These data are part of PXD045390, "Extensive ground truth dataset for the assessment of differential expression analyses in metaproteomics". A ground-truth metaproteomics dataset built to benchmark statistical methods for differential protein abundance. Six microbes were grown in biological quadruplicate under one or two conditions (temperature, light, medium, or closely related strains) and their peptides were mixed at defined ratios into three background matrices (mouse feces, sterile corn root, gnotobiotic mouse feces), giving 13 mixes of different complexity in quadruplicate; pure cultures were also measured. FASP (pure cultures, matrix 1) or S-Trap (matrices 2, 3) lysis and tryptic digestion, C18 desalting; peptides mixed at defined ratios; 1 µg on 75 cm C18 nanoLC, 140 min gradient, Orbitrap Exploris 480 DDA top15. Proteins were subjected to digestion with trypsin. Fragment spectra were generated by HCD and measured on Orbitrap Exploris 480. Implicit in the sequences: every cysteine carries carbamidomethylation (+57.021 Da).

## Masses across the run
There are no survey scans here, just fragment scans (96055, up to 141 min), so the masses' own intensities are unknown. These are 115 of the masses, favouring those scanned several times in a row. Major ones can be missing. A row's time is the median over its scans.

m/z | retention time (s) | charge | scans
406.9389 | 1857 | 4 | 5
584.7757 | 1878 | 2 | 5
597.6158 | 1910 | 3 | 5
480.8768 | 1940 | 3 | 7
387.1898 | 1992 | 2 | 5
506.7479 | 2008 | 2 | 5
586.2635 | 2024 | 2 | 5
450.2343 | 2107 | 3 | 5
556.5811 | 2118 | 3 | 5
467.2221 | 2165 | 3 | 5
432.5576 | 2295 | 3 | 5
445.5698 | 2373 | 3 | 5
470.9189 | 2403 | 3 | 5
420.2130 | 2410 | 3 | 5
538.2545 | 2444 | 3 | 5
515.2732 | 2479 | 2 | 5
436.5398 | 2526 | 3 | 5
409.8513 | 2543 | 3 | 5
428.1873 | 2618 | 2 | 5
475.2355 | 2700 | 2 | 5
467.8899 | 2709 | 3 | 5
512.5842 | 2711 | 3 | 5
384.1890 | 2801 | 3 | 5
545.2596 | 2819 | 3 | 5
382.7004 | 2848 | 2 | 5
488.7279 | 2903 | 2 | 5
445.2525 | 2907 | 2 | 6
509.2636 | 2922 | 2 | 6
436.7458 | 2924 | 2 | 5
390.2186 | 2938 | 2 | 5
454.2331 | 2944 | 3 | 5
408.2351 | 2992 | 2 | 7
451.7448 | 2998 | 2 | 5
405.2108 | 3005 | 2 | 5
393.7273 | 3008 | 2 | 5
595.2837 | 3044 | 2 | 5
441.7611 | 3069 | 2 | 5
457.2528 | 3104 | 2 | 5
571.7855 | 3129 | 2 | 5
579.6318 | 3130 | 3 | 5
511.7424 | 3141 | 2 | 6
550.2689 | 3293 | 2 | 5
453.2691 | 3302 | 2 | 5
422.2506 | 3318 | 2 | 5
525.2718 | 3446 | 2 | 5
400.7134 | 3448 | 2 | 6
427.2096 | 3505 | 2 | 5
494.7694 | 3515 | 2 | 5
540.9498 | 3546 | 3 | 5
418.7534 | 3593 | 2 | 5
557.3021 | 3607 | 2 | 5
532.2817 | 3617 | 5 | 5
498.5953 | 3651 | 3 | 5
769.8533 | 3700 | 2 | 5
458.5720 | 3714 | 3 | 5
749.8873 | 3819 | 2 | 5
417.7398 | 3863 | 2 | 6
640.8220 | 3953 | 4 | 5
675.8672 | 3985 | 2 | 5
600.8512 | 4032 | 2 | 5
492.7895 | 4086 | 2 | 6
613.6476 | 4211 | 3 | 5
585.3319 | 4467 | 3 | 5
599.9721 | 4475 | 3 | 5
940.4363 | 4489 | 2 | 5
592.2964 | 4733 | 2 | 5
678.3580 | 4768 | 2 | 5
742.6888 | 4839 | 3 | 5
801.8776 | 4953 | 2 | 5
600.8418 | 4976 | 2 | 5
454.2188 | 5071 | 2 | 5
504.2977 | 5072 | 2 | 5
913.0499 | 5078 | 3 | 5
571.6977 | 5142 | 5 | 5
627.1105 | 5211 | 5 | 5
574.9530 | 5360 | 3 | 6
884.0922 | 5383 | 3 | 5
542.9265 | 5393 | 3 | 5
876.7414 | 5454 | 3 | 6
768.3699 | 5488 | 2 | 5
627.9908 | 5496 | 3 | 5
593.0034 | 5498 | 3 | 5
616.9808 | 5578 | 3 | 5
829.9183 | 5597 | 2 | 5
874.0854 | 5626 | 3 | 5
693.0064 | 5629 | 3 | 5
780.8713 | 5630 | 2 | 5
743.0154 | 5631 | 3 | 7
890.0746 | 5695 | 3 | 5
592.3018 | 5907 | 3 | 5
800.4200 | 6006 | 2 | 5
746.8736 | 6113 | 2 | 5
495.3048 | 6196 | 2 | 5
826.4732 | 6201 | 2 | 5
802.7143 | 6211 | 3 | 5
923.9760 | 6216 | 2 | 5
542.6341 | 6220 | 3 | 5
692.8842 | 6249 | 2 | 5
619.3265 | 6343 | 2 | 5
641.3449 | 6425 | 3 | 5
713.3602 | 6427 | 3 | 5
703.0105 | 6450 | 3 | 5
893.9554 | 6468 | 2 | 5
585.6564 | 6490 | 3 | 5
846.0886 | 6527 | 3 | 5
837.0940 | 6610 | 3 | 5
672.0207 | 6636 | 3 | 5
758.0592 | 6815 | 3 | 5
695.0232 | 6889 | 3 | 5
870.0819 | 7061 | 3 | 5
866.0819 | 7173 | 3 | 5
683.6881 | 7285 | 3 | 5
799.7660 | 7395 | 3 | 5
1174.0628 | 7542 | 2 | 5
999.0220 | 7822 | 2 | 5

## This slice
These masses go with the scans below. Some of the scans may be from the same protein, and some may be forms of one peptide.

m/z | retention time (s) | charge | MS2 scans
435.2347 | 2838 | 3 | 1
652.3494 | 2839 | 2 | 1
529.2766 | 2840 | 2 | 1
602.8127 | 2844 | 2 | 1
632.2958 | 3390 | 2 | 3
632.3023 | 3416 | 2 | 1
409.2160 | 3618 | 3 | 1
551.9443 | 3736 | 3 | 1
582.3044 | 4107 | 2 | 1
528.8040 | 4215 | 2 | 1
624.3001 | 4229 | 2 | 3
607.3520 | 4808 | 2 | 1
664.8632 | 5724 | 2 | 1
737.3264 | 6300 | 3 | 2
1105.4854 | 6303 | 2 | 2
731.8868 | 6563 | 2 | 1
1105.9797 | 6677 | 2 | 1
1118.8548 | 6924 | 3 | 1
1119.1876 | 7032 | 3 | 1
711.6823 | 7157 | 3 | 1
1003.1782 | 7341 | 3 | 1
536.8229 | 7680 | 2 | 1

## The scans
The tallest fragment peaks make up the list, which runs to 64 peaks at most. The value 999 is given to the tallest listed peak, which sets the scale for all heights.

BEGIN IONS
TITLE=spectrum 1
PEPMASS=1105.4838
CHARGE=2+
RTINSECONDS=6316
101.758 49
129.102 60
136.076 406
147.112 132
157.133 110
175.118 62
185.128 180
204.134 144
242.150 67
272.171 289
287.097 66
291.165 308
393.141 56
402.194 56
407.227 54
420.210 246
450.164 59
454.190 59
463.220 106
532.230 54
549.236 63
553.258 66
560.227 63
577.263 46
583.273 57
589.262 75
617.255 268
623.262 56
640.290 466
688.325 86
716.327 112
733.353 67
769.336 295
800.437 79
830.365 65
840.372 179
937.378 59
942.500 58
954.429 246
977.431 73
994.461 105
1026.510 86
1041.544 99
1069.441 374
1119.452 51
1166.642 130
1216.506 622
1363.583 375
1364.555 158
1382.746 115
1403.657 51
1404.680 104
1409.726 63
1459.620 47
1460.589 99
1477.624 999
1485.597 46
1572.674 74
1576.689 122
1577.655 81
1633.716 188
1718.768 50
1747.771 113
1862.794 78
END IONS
Assignments: {"129.102": "y1-H2O", "136.076": "Y immonium", "147.112": "y1", "157.133": "a2", "185.128": "b2", "204.134": "y2", "287.097": "int(DNG)", "291.165": "y3", "393.141": "int(YDN)", "402.194": "y4-H2O", "420.210": "y4", "450.164": "int(YDNG)", "463.220": "b4", "560.227": "b5-NH3", "577.263": "b5", "583.273": "y5", "617.255": "b6-NH3", "623.262": "y6-NH3", "640.290": "y6", "716.327": "b7-NH3", "733.353": "b7", "769.336": "y7", "830.365": "b8-NH3", "840.372": "y8", "937.378": "y9-NH3", "954.429": "y9", "977.431": "b9-NH3", "994.461": "b9", "1069.441": "y10", "1216.506": "y11", "1363.583": "y12", "1459.620": "y13-H2O", "1460.589": "y13-NH3", "1477.624": "y13", "1576.689": "y14", "1633.716": "y15", "1747.771": "y16", "1862.794": "y17"}
Ranked matches:
* LAYDNGVNFFDNAEGYESGK (prob. 99%)

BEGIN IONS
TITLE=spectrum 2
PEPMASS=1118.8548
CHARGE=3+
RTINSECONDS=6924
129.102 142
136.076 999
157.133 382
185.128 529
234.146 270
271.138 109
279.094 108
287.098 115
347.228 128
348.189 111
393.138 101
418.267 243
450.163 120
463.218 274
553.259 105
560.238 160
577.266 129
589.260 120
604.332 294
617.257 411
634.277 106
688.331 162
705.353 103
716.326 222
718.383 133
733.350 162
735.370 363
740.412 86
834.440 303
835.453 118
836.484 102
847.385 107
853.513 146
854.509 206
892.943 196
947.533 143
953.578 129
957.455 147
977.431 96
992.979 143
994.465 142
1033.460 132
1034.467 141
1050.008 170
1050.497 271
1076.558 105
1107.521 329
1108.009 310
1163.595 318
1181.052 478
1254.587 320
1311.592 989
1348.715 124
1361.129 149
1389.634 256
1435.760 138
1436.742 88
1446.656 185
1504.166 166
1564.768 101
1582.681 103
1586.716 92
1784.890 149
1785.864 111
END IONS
Against scan 1, this peptide measures about 1144.59 Da heavier. Recurring here: scan 1's b2, b4, b5, b7 and b9. Shifted by that mass: scan 1's y2 to 1348.715 (y13 here), y3 to 1435.760 (y14 here), y4 to 1564.768 (y15 here), y6 to 1784.890 (y17 here).
Assignments: {"129.102": "y1-H2O", "136.076": "Y immonium", "157.133": "a2", "185.128": "b2", "234.146": "y2", "271.138": "int(NGV)", "287.098": "int(DNG)", "347.228": "y3", "348.189": "b3", "393.138": "int(YDN)", "418.267": "y4", "450.163": "int(YDNG)", "463.218": "b4", "560.238": "b5-NH3", "577.266": "b5", "604.332": "y6", "617.257": "b6-NH3", "634.277": "b6", "705.353": "a7", "716.326": "b7-NH3", "718.383": "y14(2+)", "733.350": "b7", "735.370": "y7", "834.440": "y8", "847.385": "b8", "892.943": "y17(2+)", "947.533": "y9", "957.455": "y18(2+)", "977.431": "b9-NH3", "992.979": "y19(2+)", "994.465": "b9", "1050.008": "y20(2+)", "1076.558": "y10", "1107.521": "y21(2+)", "1163.595": "y11", "1181.052": "y22(2+)", "1254.587": "y23(2+)", "1311.592": "y24(2+)", "1348.715": "y13", "1361.129": "y25(2+)", "1389.634": "y26(2+)", "1435.760": "y14", "1446.656": "y27(2+)", "1504.166": "y28(2+)", "1564.768": "y15", "1784.890": "y17"}
Ranked matches:
* LAYDNGVNFFDNAEGYESGKSEIVMGEALSK (prob. 99%)

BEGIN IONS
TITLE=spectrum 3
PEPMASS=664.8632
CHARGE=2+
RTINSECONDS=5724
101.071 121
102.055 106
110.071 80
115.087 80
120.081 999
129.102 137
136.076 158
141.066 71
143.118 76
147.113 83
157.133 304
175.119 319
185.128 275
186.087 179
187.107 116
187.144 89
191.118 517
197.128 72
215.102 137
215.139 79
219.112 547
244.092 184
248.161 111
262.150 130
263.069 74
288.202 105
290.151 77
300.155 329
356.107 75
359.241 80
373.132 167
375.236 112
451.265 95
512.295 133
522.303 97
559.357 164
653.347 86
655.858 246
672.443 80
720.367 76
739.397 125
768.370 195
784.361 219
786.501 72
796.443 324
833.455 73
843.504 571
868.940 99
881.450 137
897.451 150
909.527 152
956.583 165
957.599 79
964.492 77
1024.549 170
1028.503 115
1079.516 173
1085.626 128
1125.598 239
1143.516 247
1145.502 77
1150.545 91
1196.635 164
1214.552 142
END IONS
Assignments: {"101.071": "a1", "102.055": "E immonium", "175.119": "y1", "244.092": "b2", "288.202": "y2", "356.107": "b3-NH3", "359.241": "y3", "373.132": "b3", "559.357": "y5", "655.858": "p-H2O(2+)", "672.443": "y6", "843.504": "y8", "956.583": "y9", "1085.626": "y10"}
Ranked matches:
* QDEIGNLSIALR (prob. 99%)
Probable co-eluting peptide: IADM(ox)LDMAYIR/2 at m/z 664.32, with b2 185.128, b3 300.155, y3 451.265, y4 522.303, y5 653.347, y6 768.370, y7 881.450, y9 1143.516, y10 1214.552

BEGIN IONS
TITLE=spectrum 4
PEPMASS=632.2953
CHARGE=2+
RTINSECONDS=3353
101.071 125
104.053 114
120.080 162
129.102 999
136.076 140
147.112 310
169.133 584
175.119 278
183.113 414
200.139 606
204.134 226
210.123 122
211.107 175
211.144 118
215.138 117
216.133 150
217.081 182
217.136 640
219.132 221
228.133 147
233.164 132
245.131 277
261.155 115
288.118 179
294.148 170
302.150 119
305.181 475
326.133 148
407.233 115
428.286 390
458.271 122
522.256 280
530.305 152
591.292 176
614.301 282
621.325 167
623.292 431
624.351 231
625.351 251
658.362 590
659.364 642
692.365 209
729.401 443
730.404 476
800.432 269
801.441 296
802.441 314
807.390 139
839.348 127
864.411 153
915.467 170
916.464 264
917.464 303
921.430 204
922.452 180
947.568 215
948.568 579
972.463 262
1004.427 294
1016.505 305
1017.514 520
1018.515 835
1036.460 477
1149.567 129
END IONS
Assignments: {"101.071": "a1", "104.053": "M immonium", "129.102": "y1-H2O", "147.112": "y1", "200.139": "a2", "210.123": "b2-H2O", "211.107": "b2-NH3", "228.133": "b2", "294.148": "y2", "326.133": "b3-NH3", "407.233": "y3", "522.256": "y4", "621.325": "y5", "623.292": "p-H2O(2+)", "692.365": "y6", "807.390": "y7", "839.348": "b9-H2O", "864.411": "y8", "921.430": "y9", "972.463": "y10-CH4SO", "1036.460": "y10"}
Ranked matches:
* QVDGGDAVDLM(ox)K (prob. 99%)
Probable co-eluting peptide: LMTDAAGAAQGVR/2 at m/z 630.82, with y1 175.119, b2 245.131, y5 530.305, y7 658.362, y8 729.401, y9 800.432, y10 915.467, y11 1016.505

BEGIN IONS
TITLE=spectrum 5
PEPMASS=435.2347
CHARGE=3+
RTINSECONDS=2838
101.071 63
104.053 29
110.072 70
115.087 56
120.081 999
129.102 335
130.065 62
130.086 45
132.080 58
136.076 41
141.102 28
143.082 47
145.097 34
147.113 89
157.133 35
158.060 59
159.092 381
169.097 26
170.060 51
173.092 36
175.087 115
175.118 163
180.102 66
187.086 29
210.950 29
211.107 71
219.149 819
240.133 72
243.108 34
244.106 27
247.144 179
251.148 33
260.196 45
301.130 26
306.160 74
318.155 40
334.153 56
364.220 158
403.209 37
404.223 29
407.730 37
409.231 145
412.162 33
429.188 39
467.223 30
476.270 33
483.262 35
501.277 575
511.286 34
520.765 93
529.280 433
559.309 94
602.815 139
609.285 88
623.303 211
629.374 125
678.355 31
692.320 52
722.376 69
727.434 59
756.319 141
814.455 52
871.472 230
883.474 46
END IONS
Assignments: {"101.071": "Q immonium", "120.081": "F immonium", "159.092": "W immonium", "175.118": "y1", "219.149": "a2", "243.108": "int(GGQ)", "244.106": "int(WG)", "247.144": "b2", "301.130": "int(WGG)", "306.160": "int(FW-CO)", "334.153": "int(FW)", "404.223": "y3", "407.730": "y7(2+)", "429.188": "int(WGGQ)", "483.262": "y4-H2O", "501.277": "y4", "520.765": "y9-NH3(2+)", "529.280": "y9(2+)", "602.815": "y10(2+)", "629.374": "y5", "814.455": "y7", "871.472": "y8"}
Ranked matches:
* VFWGGQKPTQR (prob. 99%)

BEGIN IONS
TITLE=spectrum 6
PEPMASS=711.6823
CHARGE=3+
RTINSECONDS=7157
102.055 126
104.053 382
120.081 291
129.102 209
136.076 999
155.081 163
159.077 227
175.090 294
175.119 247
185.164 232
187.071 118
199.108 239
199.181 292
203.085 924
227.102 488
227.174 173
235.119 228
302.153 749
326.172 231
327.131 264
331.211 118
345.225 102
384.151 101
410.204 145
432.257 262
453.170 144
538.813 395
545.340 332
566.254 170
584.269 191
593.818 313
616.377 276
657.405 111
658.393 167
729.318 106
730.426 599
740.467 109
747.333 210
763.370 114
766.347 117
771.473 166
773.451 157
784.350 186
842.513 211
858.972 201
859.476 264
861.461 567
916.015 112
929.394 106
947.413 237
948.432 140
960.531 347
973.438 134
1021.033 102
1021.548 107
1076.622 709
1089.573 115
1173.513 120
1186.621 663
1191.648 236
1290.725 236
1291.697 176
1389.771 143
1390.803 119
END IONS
Assignments: {"102.055": "a1", "104.053": "M immonium", "136.076": "Y immonium", "175.119": "y1", "326.172": "int(PEV)", "327.131": "int(PGGD)", "331.211": "y3", "384.151": "int(PGGDG)", "432.257": "y4", "545.340": "y5", "593.818": "y11(2+)", "616.377": "y6", "730.426": "y7", "766.347": "b9-H2O", "784.350": "b9", "861.461": "y8", "929.394": "b10-H2O", "947.413": "b10", "960.531": "y9", "1089.573": "y10", "1173.513": "b12", "1186.621": "y11"}
Ranked matches:
* EAPGGDGSIYPEVMNALTGVR (prob. 99%)
Probable co-eluting peptide: MAVIGNGVVVDPHALIAEIGR/3 at m/z 711.06, with b2 203.085, b3 302.153, y3 345.225, y6 658.393, y7 771.473, y8 842.513, y10 1076.622, y11 1191.648, y12 1290.725

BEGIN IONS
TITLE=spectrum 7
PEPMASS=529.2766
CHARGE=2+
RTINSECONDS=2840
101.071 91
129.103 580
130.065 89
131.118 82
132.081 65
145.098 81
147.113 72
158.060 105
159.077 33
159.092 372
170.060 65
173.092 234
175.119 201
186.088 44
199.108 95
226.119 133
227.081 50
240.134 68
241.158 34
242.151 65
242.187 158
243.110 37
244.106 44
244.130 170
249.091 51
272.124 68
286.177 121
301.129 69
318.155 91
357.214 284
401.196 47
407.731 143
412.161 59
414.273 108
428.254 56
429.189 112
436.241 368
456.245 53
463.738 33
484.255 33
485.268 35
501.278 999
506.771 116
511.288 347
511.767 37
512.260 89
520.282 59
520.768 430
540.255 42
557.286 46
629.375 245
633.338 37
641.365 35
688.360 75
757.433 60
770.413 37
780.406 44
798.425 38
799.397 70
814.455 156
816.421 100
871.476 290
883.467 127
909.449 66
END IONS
Compared with scan 5, the neutral mass is about 246.14 Da lighter. The peaks in common include that scan's y1, y4, y5, y7, y7(2+) and y8.
Assignments: {"101.071": "Q immonium", "159.092": "W immonium", "175.119": "y1", "186.088": "int(GQ)", "199.108": "int(PT)", "243.110": "int(GGQ)", "244.106": "b2", "301.129": "b3", "401.196": "a4", "407.731": "y7(2+)", "412.161": "b4-NH3", "429.189": "b4", "436.241": "y8(2+)", "484.255": "y4-NH3", "501.278": "y4", "520.768": "p-NH3(2+)", "540.255": "b5-NH3", "557.286": "b5", "629.375": "y5", "757.433": "y6", "814.455": "y7", "871.476": "y8"}
Ranked matches:
* WGGQKPTQR (prob. 99%)

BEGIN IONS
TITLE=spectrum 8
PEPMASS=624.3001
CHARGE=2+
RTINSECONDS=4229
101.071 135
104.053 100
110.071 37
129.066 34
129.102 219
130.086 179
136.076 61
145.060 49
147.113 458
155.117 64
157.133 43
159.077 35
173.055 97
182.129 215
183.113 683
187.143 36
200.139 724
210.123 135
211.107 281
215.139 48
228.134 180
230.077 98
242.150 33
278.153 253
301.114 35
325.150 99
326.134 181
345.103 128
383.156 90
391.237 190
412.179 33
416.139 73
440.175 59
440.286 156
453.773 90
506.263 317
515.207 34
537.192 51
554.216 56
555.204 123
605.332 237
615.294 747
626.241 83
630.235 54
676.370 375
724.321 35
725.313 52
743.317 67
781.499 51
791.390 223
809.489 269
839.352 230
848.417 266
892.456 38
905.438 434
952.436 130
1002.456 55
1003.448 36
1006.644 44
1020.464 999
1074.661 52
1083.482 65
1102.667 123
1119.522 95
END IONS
Relative to scan 4, the neutral mass is about 15.99 Da lighter. Recurring here: that scan's b2 and y1. Moved by the same mass: scan 4's y2 to 278.153, y3 to 391.237, y4 to 506.263, y5 to 605.332, y6 to 676.370.
Assignments: {"101.071": "a1", "104.053": "M immonium", "129.102": "y1-H2O", "130.086": "y1-NH3", "145.060": "int(DG-CO)", "147.113": "y1", "173.055": "int(DG)", "200.139": "a2", "210.123": "b2-H2O", "211.107": "b2-NH3", "228.134": "b2", "230.077": "int(DGG)", "278.153": "y2", "301.114": "int(GGDA)", "325.150": "b3-H2O", "326.134": "b3-NH3", "345.103": "int(DGGD)", "383.156": "b4-NH3", "391.237": "y3", "440.175": "b5-NH3", "506.263": "y4", "554.216": "b6-H2O", "555.204": "b6-NH3", "605.332": "y5", "615.294": "p-H2O(2+)", "626.241": "b7-NH3", "676.370": "y6", "724.321": "b8-H2O", "725.313": "b8-NH3", "791.390": "y7", "839.352": "b9-H2O", "848.417": "y8", "905.438": "y9", "952.436": "b10-H2O", "1002.456": "y10-H2O", "1003.448": "y10-NH3", "1020.464": "y10", "1083.482": "b11-H2O"}
Ranked matches:
* QVDGGDAVDLMK (prob. 99%)
Probable co-eluting peptide: ELSIRPIPPVK/2 at m/z 624.89, with y4 440.286, b7 809.489, y9 1006.644, b10 1102.667

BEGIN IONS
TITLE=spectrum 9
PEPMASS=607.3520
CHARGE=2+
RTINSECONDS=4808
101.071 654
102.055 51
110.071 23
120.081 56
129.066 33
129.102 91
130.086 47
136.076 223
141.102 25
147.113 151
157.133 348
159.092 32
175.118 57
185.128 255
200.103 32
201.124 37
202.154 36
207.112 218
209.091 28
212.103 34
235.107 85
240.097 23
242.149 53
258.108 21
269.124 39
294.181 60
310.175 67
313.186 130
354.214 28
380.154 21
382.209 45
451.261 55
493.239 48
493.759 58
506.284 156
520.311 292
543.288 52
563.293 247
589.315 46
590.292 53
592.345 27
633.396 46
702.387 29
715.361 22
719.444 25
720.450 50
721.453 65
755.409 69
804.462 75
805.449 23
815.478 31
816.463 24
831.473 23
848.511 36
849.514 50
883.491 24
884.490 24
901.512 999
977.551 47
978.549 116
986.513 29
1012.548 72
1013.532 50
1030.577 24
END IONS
Assignments: {"101.071": "Q immonium", "129.102": "y1-H2O", "130.086": "y1-NH3", "136.076": "Y immonium", "147.113": "y1", "157.133": "a2", "185.128": "b2", "242.149": "int(LQ)", "269.124": "int(PGN)", "310.175": "y2", "313.186": "b3", "382.209": "int(PGNL)", "451.261": "y8(2+)", "520.311": "y4", "563.293": "b6-H2O", "592.345": "int(PGNLPL)", "633.396": "y5", "804.462": "y7", "884.490": "y8-NH3", "901.512": "y8", "1012.548": "y9-NH3"}
Ranked matches:
* ALQPGNLPLYK (prob. 99%)

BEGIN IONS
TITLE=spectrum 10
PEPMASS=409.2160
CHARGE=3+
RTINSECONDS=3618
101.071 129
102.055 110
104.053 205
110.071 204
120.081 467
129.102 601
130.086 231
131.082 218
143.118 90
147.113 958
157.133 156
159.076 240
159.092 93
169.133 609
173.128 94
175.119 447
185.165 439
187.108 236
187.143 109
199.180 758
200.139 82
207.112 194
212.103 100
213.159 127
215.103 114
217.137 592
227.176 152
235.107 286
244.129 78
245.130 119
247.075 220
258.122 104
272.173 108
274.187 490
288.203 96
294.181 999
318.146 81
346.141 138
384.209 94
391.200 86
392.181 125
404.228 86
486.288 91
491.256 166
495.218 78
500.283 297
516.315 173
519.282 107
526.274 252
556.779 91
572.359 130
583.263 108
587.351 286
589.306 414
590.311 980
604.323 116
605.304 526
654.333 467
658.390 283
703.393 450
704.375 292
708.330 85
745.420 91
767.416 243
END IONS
Assignments: {"101.071": "Q immonium", "104.053": "M immonium", "110.071": "H immonium", "175.119": "y1", "217.137": "a2", "245.130": "b2", "274.187": "y2", "346.141": "int(MDV)", "384.209": "y6(2+)", "491.256": "y8(2+)", "526.274": "y4", "556.779": "y9(2+)", "654.333": "y5", "767.416": "y6"}
Ranked matches:
* LMDVIQHDVR (prob. 99%)

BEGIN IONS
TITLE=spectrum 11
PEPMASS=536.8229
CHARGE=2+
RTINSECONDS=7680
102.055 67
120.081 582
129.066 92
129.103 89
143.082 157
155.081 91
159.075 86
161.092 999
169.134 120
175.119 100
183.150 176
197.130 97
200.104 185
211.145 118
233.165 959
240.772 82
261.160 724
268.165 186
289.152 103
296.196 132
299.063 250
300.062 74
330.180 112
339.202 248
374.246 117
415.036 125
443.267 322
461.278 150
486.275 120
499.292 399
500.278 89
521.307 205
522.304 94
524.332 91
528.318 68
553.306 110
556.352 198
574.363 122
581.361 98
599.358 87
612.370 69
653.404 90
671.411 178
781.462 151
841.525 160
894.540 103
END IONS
Assignments: {"120.081": "F immonium", "129.066": "int(GA)", "143.082": "y2-H2O", "161.092": "y2", "183.150": "int(LP-CO)", "200.104": "int(GAA)", "211.145": "int(LP)", "233.165": "a2", "261.160": "b2", "268.165": "int(PIG)", "289.152": "y4", "339.202": "int(PIGA)", "374.246": "b3", "443.267": "b4-H2O", "461.278": "b4", "499.292": "y6", "528.318": "p-NH3(2+)", "556.352": "b5-H2O", "574.363": "b5", "612.370": "y7", "653.404": "b6-H2O", "671.411": "b6", "841.525": "b8", "894.540": "b9-H2O"}
Ranked matches:
* FILSLPIGAAA (prob. 99%)

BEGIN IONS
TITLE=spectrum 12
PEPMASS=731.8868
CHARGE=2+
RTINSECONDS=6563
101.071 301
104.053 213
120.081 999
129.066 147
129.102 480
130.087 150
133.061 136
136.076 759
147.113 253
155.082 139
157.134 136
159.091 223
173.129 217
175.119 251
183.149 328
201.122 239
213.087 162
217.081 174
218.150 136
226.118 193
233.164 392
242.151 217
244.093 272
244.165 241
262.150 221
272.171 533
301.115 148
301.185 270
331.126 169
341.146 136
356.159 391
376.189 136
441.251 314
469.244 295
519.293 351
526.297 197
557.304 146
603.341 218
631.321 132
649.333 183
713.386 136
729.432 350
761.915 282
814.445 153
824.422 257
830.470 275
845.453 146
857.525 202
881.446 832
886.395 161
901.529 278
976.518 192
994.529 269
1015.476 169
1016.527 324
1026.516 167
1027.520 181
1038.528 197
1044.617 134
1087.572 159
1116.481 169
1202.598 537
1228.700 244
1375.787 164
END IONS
Assignments: {"120.081": "F immonium", "175.119": "y1", "233.164": "a2", "262.150": "y2", "301.115": "int(DAN)", "376.189": "b3", "603.341": "y5", "830.470": "y7", "1016.527": "y9", "1087.572": "y10", "1202.598": "y11"}
Ranked matches:
* IFDADANLLLDSR (prob. 90%)
Probable co-eluting peptide: GAISENVFFNASVKPLPGFAK/3 at m/z 731.73, with b2 129.066, y1 147.113, y2 218.150, b3 242.151, y5 519.293, y7 729.432, y8 857.525, y12 1228.700

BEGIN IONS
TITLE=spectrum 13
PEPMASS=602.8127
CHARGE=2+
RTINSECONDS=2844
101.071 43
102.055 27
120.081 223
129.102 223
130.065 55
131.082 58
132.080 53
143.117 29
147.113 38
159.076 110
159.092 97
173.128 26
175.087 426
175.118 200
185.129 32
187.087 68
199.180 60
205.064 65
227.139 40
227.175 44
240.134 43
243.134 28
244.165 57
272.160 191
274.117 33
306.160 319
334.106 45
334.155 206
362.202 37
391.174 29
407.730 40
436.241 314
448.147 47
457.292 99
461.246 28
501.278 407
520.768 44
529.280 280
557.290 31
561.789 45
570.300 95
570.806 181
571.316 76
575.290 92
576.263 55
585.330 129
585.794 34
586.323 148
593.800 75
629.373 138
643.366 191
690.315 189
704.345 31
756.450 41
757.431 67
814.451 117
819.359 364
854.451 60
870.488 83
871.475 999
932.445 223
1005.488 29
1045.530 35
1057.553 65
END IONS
Against scan 5, this peptide measures about 99.07 Da lighter. The peaks in common include scan 5's y1, y4, y5, y7, y7(2+), y8 and y9(2+).
Assignments: {"101.071": "Q immonium", "120.081": "F immonium", "159.092": "W immonium", "175.118": "y1", "306.160": "a2", "334.155": "b2", "391.174": "b3", "407.730": "y7(2+)", "436.241": "y8(2+)", "501.278": "y4", "520.768": "y9-NH3(2+)", "529.280": "y9(2+)", "629.373": "y5", "704.345": "b6", "757.431": "y6", "814.451": "y7", "854.451": "y8-NH3", "871.475": "y8", "1057.553": "y9"}
Ranked matches:
* FWGGQKPTQR (prob. 99%)

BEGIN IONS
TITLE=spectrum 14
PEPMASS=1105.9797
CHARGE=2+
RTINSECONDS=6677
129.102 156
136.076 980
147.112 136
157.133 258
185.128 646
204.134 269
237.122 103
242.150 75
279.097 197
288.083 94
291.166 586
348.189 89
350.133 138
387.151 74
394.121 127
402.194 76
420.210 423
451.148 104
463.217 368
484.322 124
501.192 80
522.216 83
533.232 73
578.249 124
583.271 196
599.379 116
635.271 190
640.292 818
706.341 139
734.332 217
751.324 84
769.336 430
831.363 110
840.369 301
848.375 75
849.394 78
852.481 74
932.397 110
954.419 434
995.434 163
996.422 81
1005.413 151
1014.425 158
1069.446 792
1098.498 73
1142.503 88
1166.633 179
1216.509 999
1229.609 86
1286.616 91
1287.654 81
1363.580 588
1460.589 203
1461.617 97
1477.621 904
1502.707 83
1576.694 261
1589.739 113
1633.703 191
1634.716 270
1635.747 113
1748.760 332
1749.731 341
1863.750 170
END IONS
Against scan 1, this peptide measures about 0.99 Da heavier. The peaks in common include that scan's y8, y9, y10, y11, y12, y13, y14 and y15. Shifted by that mass: scan 1's b5 to 578.249, b7 to 734.332, b9 to 995.434, y16 to 1748.760, y17 to 1863.750.
Assignments: {"129.102": "y1-H2O", "136.076": "Y immonium", "147.112": "y1", "157.133": "a2", "185.128": "b2", "204.134": "y2", "279.097": "int(YD)", "288.083": "int(DN(deam)G)", "291.166": "y3", "348.189": "b3", "350.133": "int(AYD)", "387.151": "int(DN(deam)GV)", "394.121": "int(YDN(deam))", "402.194": "y4-H2O", "420.210": "y4", "451.148": "int(YDN(deam)G)", "463.217": "b4", "578.249": "b5", "583.271": "y5", "635.271": "b6", "640.292": "y6", "706.341": "a7", "734.332": "b7", "751.324": "y7-H2O", "769.336": "y7", "831.363": "b8-NH3", "840.369": "y8", "848.375": "b8", "932.397": "y17(2+)", "954.419": "y9", "995.434": "b9", "1005.413": "y18-NH3(2+)", "1069.446": "y10", "1142.503": "b10", "1216.509": "y11", "1363.580": "y12", "1460.589": "y13-NH3", "1477.621": "y13", "1576.694": "y14", "1633.703": "y15", "1634.716": "y15+i", "1748.760": "y16", "1863.750": "y17"}
Ranked matches:
* LAYDN(deam)GVNFFDNAEGYESGK (prob. 99%)

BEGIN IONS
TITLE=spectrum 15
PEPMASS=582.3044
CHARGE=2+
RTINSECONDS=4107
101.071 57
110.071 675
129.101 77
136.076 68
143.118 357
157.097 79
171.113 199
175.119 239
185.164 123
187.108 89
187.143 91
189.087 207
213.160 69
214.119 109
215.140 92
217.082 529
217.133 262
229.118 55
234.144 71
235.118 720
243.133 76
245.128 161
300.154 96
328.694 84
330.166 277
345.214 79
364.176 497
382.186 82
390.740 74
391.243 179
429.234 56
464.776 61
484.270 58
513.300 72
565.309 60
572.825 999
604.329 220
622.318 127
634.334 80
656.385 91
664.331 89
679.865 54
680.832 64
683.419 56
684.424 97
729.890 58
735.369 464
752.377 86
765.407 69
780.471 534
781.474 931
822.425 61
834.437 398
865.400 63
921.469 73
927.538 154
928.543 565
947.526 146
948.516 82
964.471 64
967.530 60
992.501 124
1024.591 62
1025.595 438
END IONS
Compared with scan 2, this peptide measures about 2190.95 Da lighter. The peaks in common include that scan's y2, y6, y7, y8 and y9.
Assignments: {"129.101": "y1-H2O", "189.087": "a2", "217.082": "b2", "234.144": "y2", "330.166": "b3", "429.234": "b4", "604.329": "y6", "735.369": "y7", "834.437": "y8", "947.526": "y9"}
Ranked matches:
* SEIVMGEALSK (prob. 99%)
Probable co-eluting peptide: AVASAVFGDPTK/2 at m/z 581.81, with b2 171.113, y3 345.214, y6 664.331, y9 921.469, y10 992.501

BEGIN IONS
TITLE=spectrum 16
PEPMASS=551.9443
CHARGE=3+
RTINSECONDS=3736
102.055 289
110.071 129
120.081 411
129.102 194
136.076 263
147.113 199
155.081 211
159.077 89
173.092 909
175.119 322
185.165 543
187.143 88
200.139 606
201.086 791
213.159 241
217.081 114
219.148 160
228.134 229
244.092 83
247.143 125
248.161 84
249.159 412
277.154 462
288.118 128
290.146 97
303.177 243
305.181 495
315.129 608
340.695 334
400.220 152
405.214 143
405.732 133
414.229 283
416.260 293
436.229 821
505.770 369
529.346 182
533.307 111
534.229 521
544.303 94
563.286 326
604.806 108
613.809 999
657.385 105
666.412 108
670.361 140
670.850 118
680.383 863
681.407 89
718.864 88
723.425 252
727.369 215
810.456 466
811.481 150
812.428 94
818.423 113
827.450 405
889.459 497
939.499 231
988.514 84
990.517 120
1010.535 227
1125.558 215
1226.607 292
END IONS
Assignments: {"102.055": "E immonium", "110.071": "H immonium", "173.092": "a2", "175.119": "y1", "200.139": "int(NI-CO)", "201.086": "b2", "217.081": "int(TD)", "228.134": "int(NI)", "244.092": "int(EN)", "288.118": "int(TDA)", "303.177": "y3", "315.129": "b3", "405.732": "y8(2+)", "416.260": "y4", "505.770": "y10(2+)", "529.346": "y5", "563.286": "y11(2+)", "604.806": "y12-H2O(2+)", "613.809": "y12(2+)", "718.864": "y14-NH3(2+)", "723.425": "y7", "727.369": "y14(2+)", "810.456": "y8", "939.499": "y9", "1010.535": "y10", "1125.558": "y11", "1226.607": "y12"}
Ranked matches:
* AENITDAESGHILGAR (prob. 99%)

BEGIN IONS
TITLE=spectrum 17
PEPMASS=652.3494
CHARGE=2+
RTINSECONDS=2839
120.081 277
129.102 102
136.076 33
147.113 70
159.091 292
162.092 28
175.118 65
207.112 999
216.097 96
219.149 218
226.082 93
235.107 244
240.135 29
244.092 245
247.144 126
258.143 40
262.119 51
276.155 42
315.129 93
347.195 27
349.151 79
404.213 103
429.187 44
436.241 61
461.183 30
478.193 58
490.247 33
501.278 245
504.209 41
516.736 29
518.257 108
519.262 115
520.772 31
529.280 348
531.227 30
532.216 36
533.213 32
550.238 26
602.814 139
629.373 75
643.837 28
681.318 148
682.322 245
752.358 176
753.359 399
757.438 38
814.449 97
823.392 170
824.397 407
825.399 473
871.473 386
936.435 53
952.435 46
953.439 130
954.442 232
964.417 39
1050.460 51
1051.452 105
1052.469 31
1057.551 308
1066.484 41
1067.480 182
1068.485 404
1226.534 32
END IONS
The same neutral mass as scan 5, at another charge and at about the same time. Recurring here: that scan's b2, y1, y4, y5, y7, y8, y9(2+) and y10(2+).
Assignments: {"120.081": "F immonium", "159.091": "W immonium", "175.118": "y1", "219.149": "a2", "247.144": "b2", "429.187": "int(WGGQ)", "436.241": "y8(2+)", "490.247": "b4", "501.278": "y4", "520.772": "y9-NH3(2+)", "529.280": "y9(2+)", "602.814": "y10(2+)", "629.373": "y5", "643.837": "p-NH3(2+)", "757.438": "y6", "814.449": "y7", "871.473": "y8", "1057.551": "y9"}
Ranked matches:
* VFWGGQKPTQR (prob. 99%)
Probable co-eluting peptide: SFNEAAYNGAEK/2 at m/z 650.79, with y1 147.113, b2 235.107, y2 276.155, b3 349.151, y4 404.213, b4 478.193, y5 518.257, y6 681.318, y7 752.358, y8 823.392, y9 952.435, y10 1066.484

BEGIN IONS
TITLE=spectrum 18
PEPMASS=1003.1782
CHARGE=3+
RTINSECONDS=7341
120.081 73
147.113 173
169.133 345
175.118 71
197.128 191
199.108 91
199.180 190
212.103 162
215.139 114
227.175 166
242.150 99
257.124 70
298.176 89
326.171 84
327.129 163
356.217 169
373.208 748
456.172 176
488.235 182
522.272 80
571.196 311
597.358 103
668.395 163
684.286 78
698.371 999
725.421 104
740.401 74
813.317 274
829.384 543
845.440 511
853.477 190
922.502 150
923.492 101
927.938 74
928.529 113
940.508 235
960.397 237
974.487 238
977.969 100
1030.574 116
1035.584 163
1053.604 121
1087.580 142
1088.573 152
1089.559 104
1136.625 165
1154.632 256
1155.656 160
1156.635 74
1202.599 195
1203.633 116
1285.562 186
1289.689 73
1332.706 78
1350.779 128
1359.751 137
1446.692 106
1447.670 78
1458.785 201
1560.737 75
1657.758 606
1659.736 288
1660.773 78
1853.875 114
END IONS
Assignments: {"120.081": "F immonium", "147.113": "y1", "169.133": "int(PV-CO)", "197.128": "int(PV)", "199.108": "int(TP)", "199.180": "a2", "212.103": "int(PN)", "215.139": "int(IT)", "227.175": "b2", "242.150": "int(LQ)", "257.124": "int(QAG)", "298.176": "int(TPV)", "326.171": "int(PID)", "327.129": "int(PND)", "356.217": "b3", "373.208": "y3", "456.172": "int(PNDE)", "488.235": "y4", "571.196": "int(PNDED)", "597.358": "b5", "668.395": "b6", "684.286": "int(PNDEDL)", "698.371": "y6", "725.421": "b7", "829.384": "y14(2+)", "845.440": "y7", "853.477": "b8", "922.502": "b9-H2O", "923.492": "b9-NH3", "940.508": "b9", "974.487": "y8", "977.969": "y17(2+)", "1035.584": "b10-H2O", "1053.604": "b10", "1087.580": "y9", "1136.625": "b11-H2O", "1154.632": "b11", "1202.599": "y10", "1350.779": "b13", "1657.758": "y14", "1853.875": "y16"}
Ranked matches:
* LLELQAGQSITPVPNDEDLEFPIDPEK (prob. 99%)

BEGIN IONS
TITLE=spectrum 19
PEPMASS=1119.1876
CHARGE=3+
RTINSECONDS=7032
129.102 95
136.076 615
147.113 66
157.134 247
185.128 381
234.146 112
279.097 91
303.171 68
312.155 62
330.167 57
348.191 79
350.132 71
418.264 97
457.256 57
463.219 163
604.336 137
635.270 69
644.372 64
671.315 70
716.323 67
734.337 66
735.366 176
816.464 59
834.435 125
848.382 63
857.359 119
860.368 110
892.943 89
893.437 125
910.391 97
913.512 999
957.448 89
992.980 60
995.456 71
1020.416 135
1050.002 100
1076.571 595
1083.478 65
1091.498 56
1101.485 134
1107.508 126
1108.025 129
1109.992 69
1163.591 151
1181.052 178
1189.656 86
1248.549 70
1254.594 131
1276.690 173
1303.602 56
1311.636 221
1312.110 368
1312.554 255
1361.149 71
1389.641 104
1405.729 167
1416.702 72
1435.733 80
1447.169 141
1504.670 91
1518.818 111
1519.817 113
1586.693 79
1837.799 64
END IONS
Compared with scan 2, the neutral mass is about 1.00 Da heavier. Shared peaks include scan 2's y18(2+), y19(2+), y20(2+), y21(2+), y22(2+), y23(2+), y25(2+) and y26(2+). Shifted by that mass, divided by the ion's charge: that scan's b6 to 635.270, b7 to 734.337, b8 to 848.382, b9 to 995.456, y27(2+) to 1447.169.
Assignments: {"129.102": "y1-H2O", "136.076": "Y immonium", "147.113": "y1", "157.134": "a2", "185.128": "b2", "234.146": "y2", "279.097": "int(YD)", "312.155": "int(SEI-H2O)", "330.167": "int(SEI)", "348.191": "b3", "350.132": "int(AYD)", "418.264": "y4", "463.219": "b4", "604.336": "y6", "635.270": "b6", "716.323": "b7-H2O", "734.337": "b7", "735.366": "y7", "834.435": "y8", "848.382": "b8", "892.943": "y17(2+)", "893.437": "y17(2+)+i", "957.448": "y18(2+)", "992.980": "y19(2+)", "995.456": "b9", "1050.002": "y20(2+)", "1076.571": "y10", "1107.508": "y21(2+)", "1163.591": "y11", "1181.052": "y22(2+)", "1254.594": "y23(2+)", "1361.149": "y25(2+)", "1389.641": "y26(2+)", "1435.733": "y14", "1447.169": "y27(2+)", "1504.670": "y28(2+)"}
Ranked matches:
* LAYDN(deam)GVNFFDNAEGYESGKSEIVMGEALSK (prob. 98%)

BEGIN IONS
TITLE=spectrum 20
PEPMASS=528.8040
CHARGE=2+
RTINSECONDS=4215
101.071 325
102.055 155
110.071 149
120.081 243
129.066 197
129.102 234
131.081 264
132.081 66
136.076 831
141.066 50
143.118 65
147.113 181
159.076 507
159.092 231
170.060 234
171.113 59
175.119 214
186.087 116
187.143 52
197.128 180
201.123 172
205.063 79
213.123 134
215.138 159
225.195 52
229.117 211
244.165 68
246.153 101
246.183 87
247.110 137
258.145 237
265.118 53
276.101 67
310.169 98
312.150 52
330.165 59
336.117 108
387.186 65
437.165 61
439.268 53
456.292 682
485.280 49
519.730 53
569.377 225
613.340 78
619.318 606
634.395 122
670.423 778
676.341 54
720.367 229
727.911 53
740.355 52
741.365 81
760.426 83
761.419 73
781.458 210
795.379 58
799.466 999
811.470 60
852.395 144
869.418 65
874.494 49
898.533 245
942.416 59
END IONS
Assignments: {"102.055": "E immonium", "131.081": "a2", "141.066": "b2-H2O", "143.118": "int(AV-CO)", "159.076": "b2", "171.113": "int(AV)", "175.119": "y1", "187.143": "int(TL-CO)", "197.128": "int(TL-H2O)", "201.123": "int(VE-CO)", "215.138": "int(TL)", "229.117": "int(VE)", "246.153": "y2", "258.145": "b3", "330.165": "int(VET)", "387.186": "b4", "439.268": "y4-NH3", "456.292": "y4", "569.377": "y5", "670.423": "y6", "781.458": "y7-H2O", "799.466": "y7", "898.533": "y8"}
Ranked matches:
* SAVETLPLAR (prob. 99%)
Probable co-eluting peptide: DGYTPFEAR/2 at m/z 528.24, with b3 336.117, b4 437.165, y5 619.318, y6 720.367

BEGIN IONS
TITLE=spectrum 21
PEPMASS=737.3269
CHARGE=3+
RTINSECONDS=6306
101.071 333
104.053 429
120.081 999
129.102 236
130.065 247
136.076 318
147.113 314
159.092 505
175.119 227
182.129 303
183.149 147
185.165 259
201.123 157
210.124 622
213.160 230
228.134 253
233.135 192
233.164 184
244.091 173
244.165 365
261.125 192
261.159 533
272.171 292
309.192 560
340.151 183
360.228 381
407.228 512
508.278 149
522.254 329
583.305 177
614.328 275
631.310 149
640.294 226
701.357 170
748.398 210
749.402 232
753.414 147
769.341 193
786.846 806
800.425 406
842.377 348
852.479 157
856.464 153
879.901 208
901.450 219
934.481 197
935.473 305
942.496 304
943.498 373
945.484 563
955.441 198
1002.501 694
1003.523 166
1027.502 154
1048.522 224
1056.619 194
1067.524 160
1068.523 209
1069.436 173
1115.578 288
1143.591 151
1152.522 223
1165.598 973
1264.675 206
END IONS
The same neutral mass as scan 1, at another charge and at about the same time. Recurring here: scan 1's y1, y6, y7 and y10.
Assignments: {"120.081": "F immonium", "129.102": "y1-H2O", "136.076": "Y immonium", "147.113": "y1", "640.294": "y6", "769.341": "y7", "1069.436": "y10"}
Ranked matches:
* LAYDNGVNFFDNAEGYESGK (prob. 60%)
* another sequence or form (prob. 40%)
Probable co-eluting peptide: IFVLGPFSPGQGQK/2 at m/z 737.91, with b2 261.159, b3 360.228, y6 614.328, y7 701.357, y9 945.484, y10 1002.501, y11 1115.578

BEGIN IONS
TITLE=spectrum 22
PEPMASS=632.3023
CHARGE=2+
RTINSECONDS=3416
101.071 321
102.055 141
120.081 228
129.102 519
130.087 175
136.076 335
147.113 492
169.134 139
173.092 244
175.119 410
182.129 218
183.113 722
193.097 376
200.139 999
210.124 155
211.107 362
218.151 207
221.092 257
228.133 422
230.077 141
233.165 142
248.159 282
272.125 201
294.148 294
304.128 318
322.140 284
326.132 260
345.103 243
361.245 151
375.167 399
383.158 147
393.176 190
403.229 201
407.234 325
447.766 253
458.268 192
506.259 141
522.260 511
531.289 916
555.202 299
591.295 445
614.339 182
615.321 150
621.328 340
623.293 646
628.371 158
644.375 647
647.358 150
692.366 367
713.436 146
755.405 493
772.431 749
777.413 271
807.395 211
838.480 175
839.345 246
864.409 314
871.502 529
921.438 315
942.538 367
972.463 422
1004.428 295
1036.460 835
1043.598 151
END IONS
The same precursor as scan 4. Shared peaks include that scan's y3, y4, y5, y6, y7, y8, y9 and y10.
Assignments: {"101.071": "a1", "129.102": "y1-H2O", "130.087": "y1-NH3", "147.113": "y1", "200.139": "a2", "210.124": "b2-H2O", "211.107": "b2-NH3", "228.133": "b2", "230.077": "int(DGG)", "272.125": "int(VDG)", "294.148": "y2", "326.132": "b3-NH3", "345.103": "int(DGGD)", "383.158": "b4-NH3", "407.234": "y3", "522.260": "y4", "555.202": "b6-NH3", "621.328": "y5", "623.293": "p-H2O(2+)", "628.371": "y6-CH4SO", "692.366": "y6", "807.395": "y7", "839.345": "b9-H2O", "864.409": "y8", "921.438": "y9", "972.463": "y10-CH4SO", "1036.460": "y10"}
Ranked matches:
* QVDGGDAVDLM(ox)K (prob. 90%)

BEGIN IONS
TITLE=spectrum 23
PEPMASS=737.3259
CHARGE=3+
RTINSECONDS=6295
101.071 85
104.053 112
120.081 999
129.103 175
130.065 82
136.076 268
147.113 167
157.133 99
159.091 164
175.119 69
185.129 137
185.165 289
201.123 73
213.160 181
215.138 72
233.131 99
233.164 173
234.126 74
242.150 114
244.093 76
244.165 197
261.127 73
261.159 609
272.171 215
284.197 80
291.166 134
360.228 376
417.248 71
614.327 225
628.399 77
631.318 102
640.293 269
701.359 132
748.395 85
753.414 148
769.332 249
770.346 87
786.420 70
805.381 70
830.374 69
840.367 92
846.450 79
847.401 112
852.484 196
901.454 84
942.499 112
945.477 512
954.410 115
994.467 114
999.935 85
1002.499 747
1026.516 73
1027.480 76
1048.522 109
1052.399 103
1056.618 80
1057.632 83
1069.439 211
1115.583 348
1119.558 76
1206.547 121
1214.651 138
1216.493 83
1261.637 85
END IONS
Same neutral mass as scan 1, at another charge and at about the same time. Shared peaks include that scan's y1, y3, y6, y7, y8, y9, y10 and y11.
Assignments: {"120.081": "F immonium", "129.103": "y1-H2O", "136.076": "Y immonium", "147.113": "y1", "157.133": "a2", "185.129": "b2", "291.166": "y3", "640.293": "y6", "769.332": "y7", "830.374": "b8-NH3", "840.367": "y8", "847.401": "b8", "954.410": "y9", "994.467": "b9", "1052.399": "y10-NH3", "1069.439": "y10", "1216.493": "y11"}
Ranked matches:
* LAYDNGVNFFDNAEGYESGK (prob. 99%)
Probable co-eluting peptide: IFVLGPFSPGQGQK/2 at m/z 737.91, with b2 261.159, b3 360.228, y6 614.327, y7 701.359, y9 945.477, y10 1002.499, y11 1115.583, y12 1214.651

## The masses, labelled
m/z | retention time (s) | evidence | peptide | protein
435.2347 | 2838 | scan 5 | VFWGGQKPTQR | Aldo-keto oxidoreductase (Q1MGZ5)
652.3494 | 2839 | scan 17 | VFWGGQKPTQR | Aldo-keto oxidoreductase (Q1MGZ5)
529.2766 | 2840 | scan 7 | WGGQKPTQR | Aldo-keto oxidoreductase (Q1MGZ5)
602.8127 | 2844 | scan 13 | FWGGQKPTQR | Aldo-keto oxidoreductase (Q1MGZ5)
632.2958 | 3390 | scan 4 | QVDGGDAVDLM(ox)K | Aldo-keto oxidoreductase (Q1MGZ5)
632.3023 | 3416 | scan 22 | QVDGGDAVDLM(ox)K | Aldo-keto oxidoreductase (Q1MGZ5)
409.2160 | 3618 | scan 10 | LMDVIQHDVR | histidine kinase (Q1MNC2)
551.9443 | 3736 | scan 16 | AENITDAESGHILGAR | histidine kinase (Q1MNC2)
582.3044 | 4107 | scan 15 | SEIVMGEALSK | Aldo-keto oxidoreductase (Q1MGZ5)
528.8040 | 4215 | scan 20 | SAVETLPLAR | histidine kinase (Q1MNC2)
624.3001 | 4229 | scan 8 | QVDGGDAVDLMK | Aldo-keto oxidoreductase (Q1MGZ5)
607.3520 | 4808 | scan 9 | ALQPGNLPLYK | histidine kinase (Q1MNC2)
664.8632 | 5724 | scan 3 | QDEIGNLSIALR | histidine kinase (Q1MNC2)
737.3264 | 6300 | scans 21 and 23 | LAYDNGVNFFDNAEGYESGK | Aldo-keto oxidoreductase (Q1MGZ5)
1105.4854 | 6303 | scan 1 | LAYDNGVNFFDNAEGYESGK | Aldo-keto oxidoreductase (Q1MGZ5)
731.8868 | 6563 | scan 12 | IFDADANLLLDSR | histidine kinase (Q1MNC2)
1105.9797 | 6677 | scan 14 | LAYDN(deam)GVNFFDNAEGYESGK | Aldo-keto oxidoreductase (Q1MGZ5)
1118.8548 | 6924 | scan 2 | LAYDNGVNFFDNAEGYESGKSEIVMGEALSK | Aldo-keto oxidoreductase (Q1MGZ5)
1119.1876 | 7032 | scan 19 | LAYDN(deam)GVNFFDNAEGYESGKSEIVMGEALSK | Aldo-keto oxidoreductase (Q1MGZ5)
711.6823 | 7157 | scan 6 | EAPGGDGSIYPEVMNALTGVR | histidine kinase (Q1MNC2)
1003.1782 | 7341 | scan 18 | LLELQAGQSITPVPNDEDLEFPIDPEK | histidine kinase (Q1MNC2)
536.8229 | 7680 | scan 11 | FILSLPIGAAA | histidine kinase (Q1MNC2)

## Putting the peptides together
- Scans 1, 2, 4, 5, 7, 8, 13, 14, 15, 17, 19, 22 and 23: 7 peptides of Aldo-keto oxidoreductase (RL2280, Q1MGZ5, Rhizobium johnstonii). These scans cover residues 29-71 and 85-95 of its 331 residues. Scan 21 may belong here too.
- Scans 3, 6, 9, 10, 11, 12, 16, 18 and 20: 9 peptides of histidine kinase (RL0035, Q1MNC2, Rhizobium johnstonii). These scans cover residues 111-137, 155-167, 201-232, 335-346, 379-388, 396-405 and 570-596 of its 596 residues.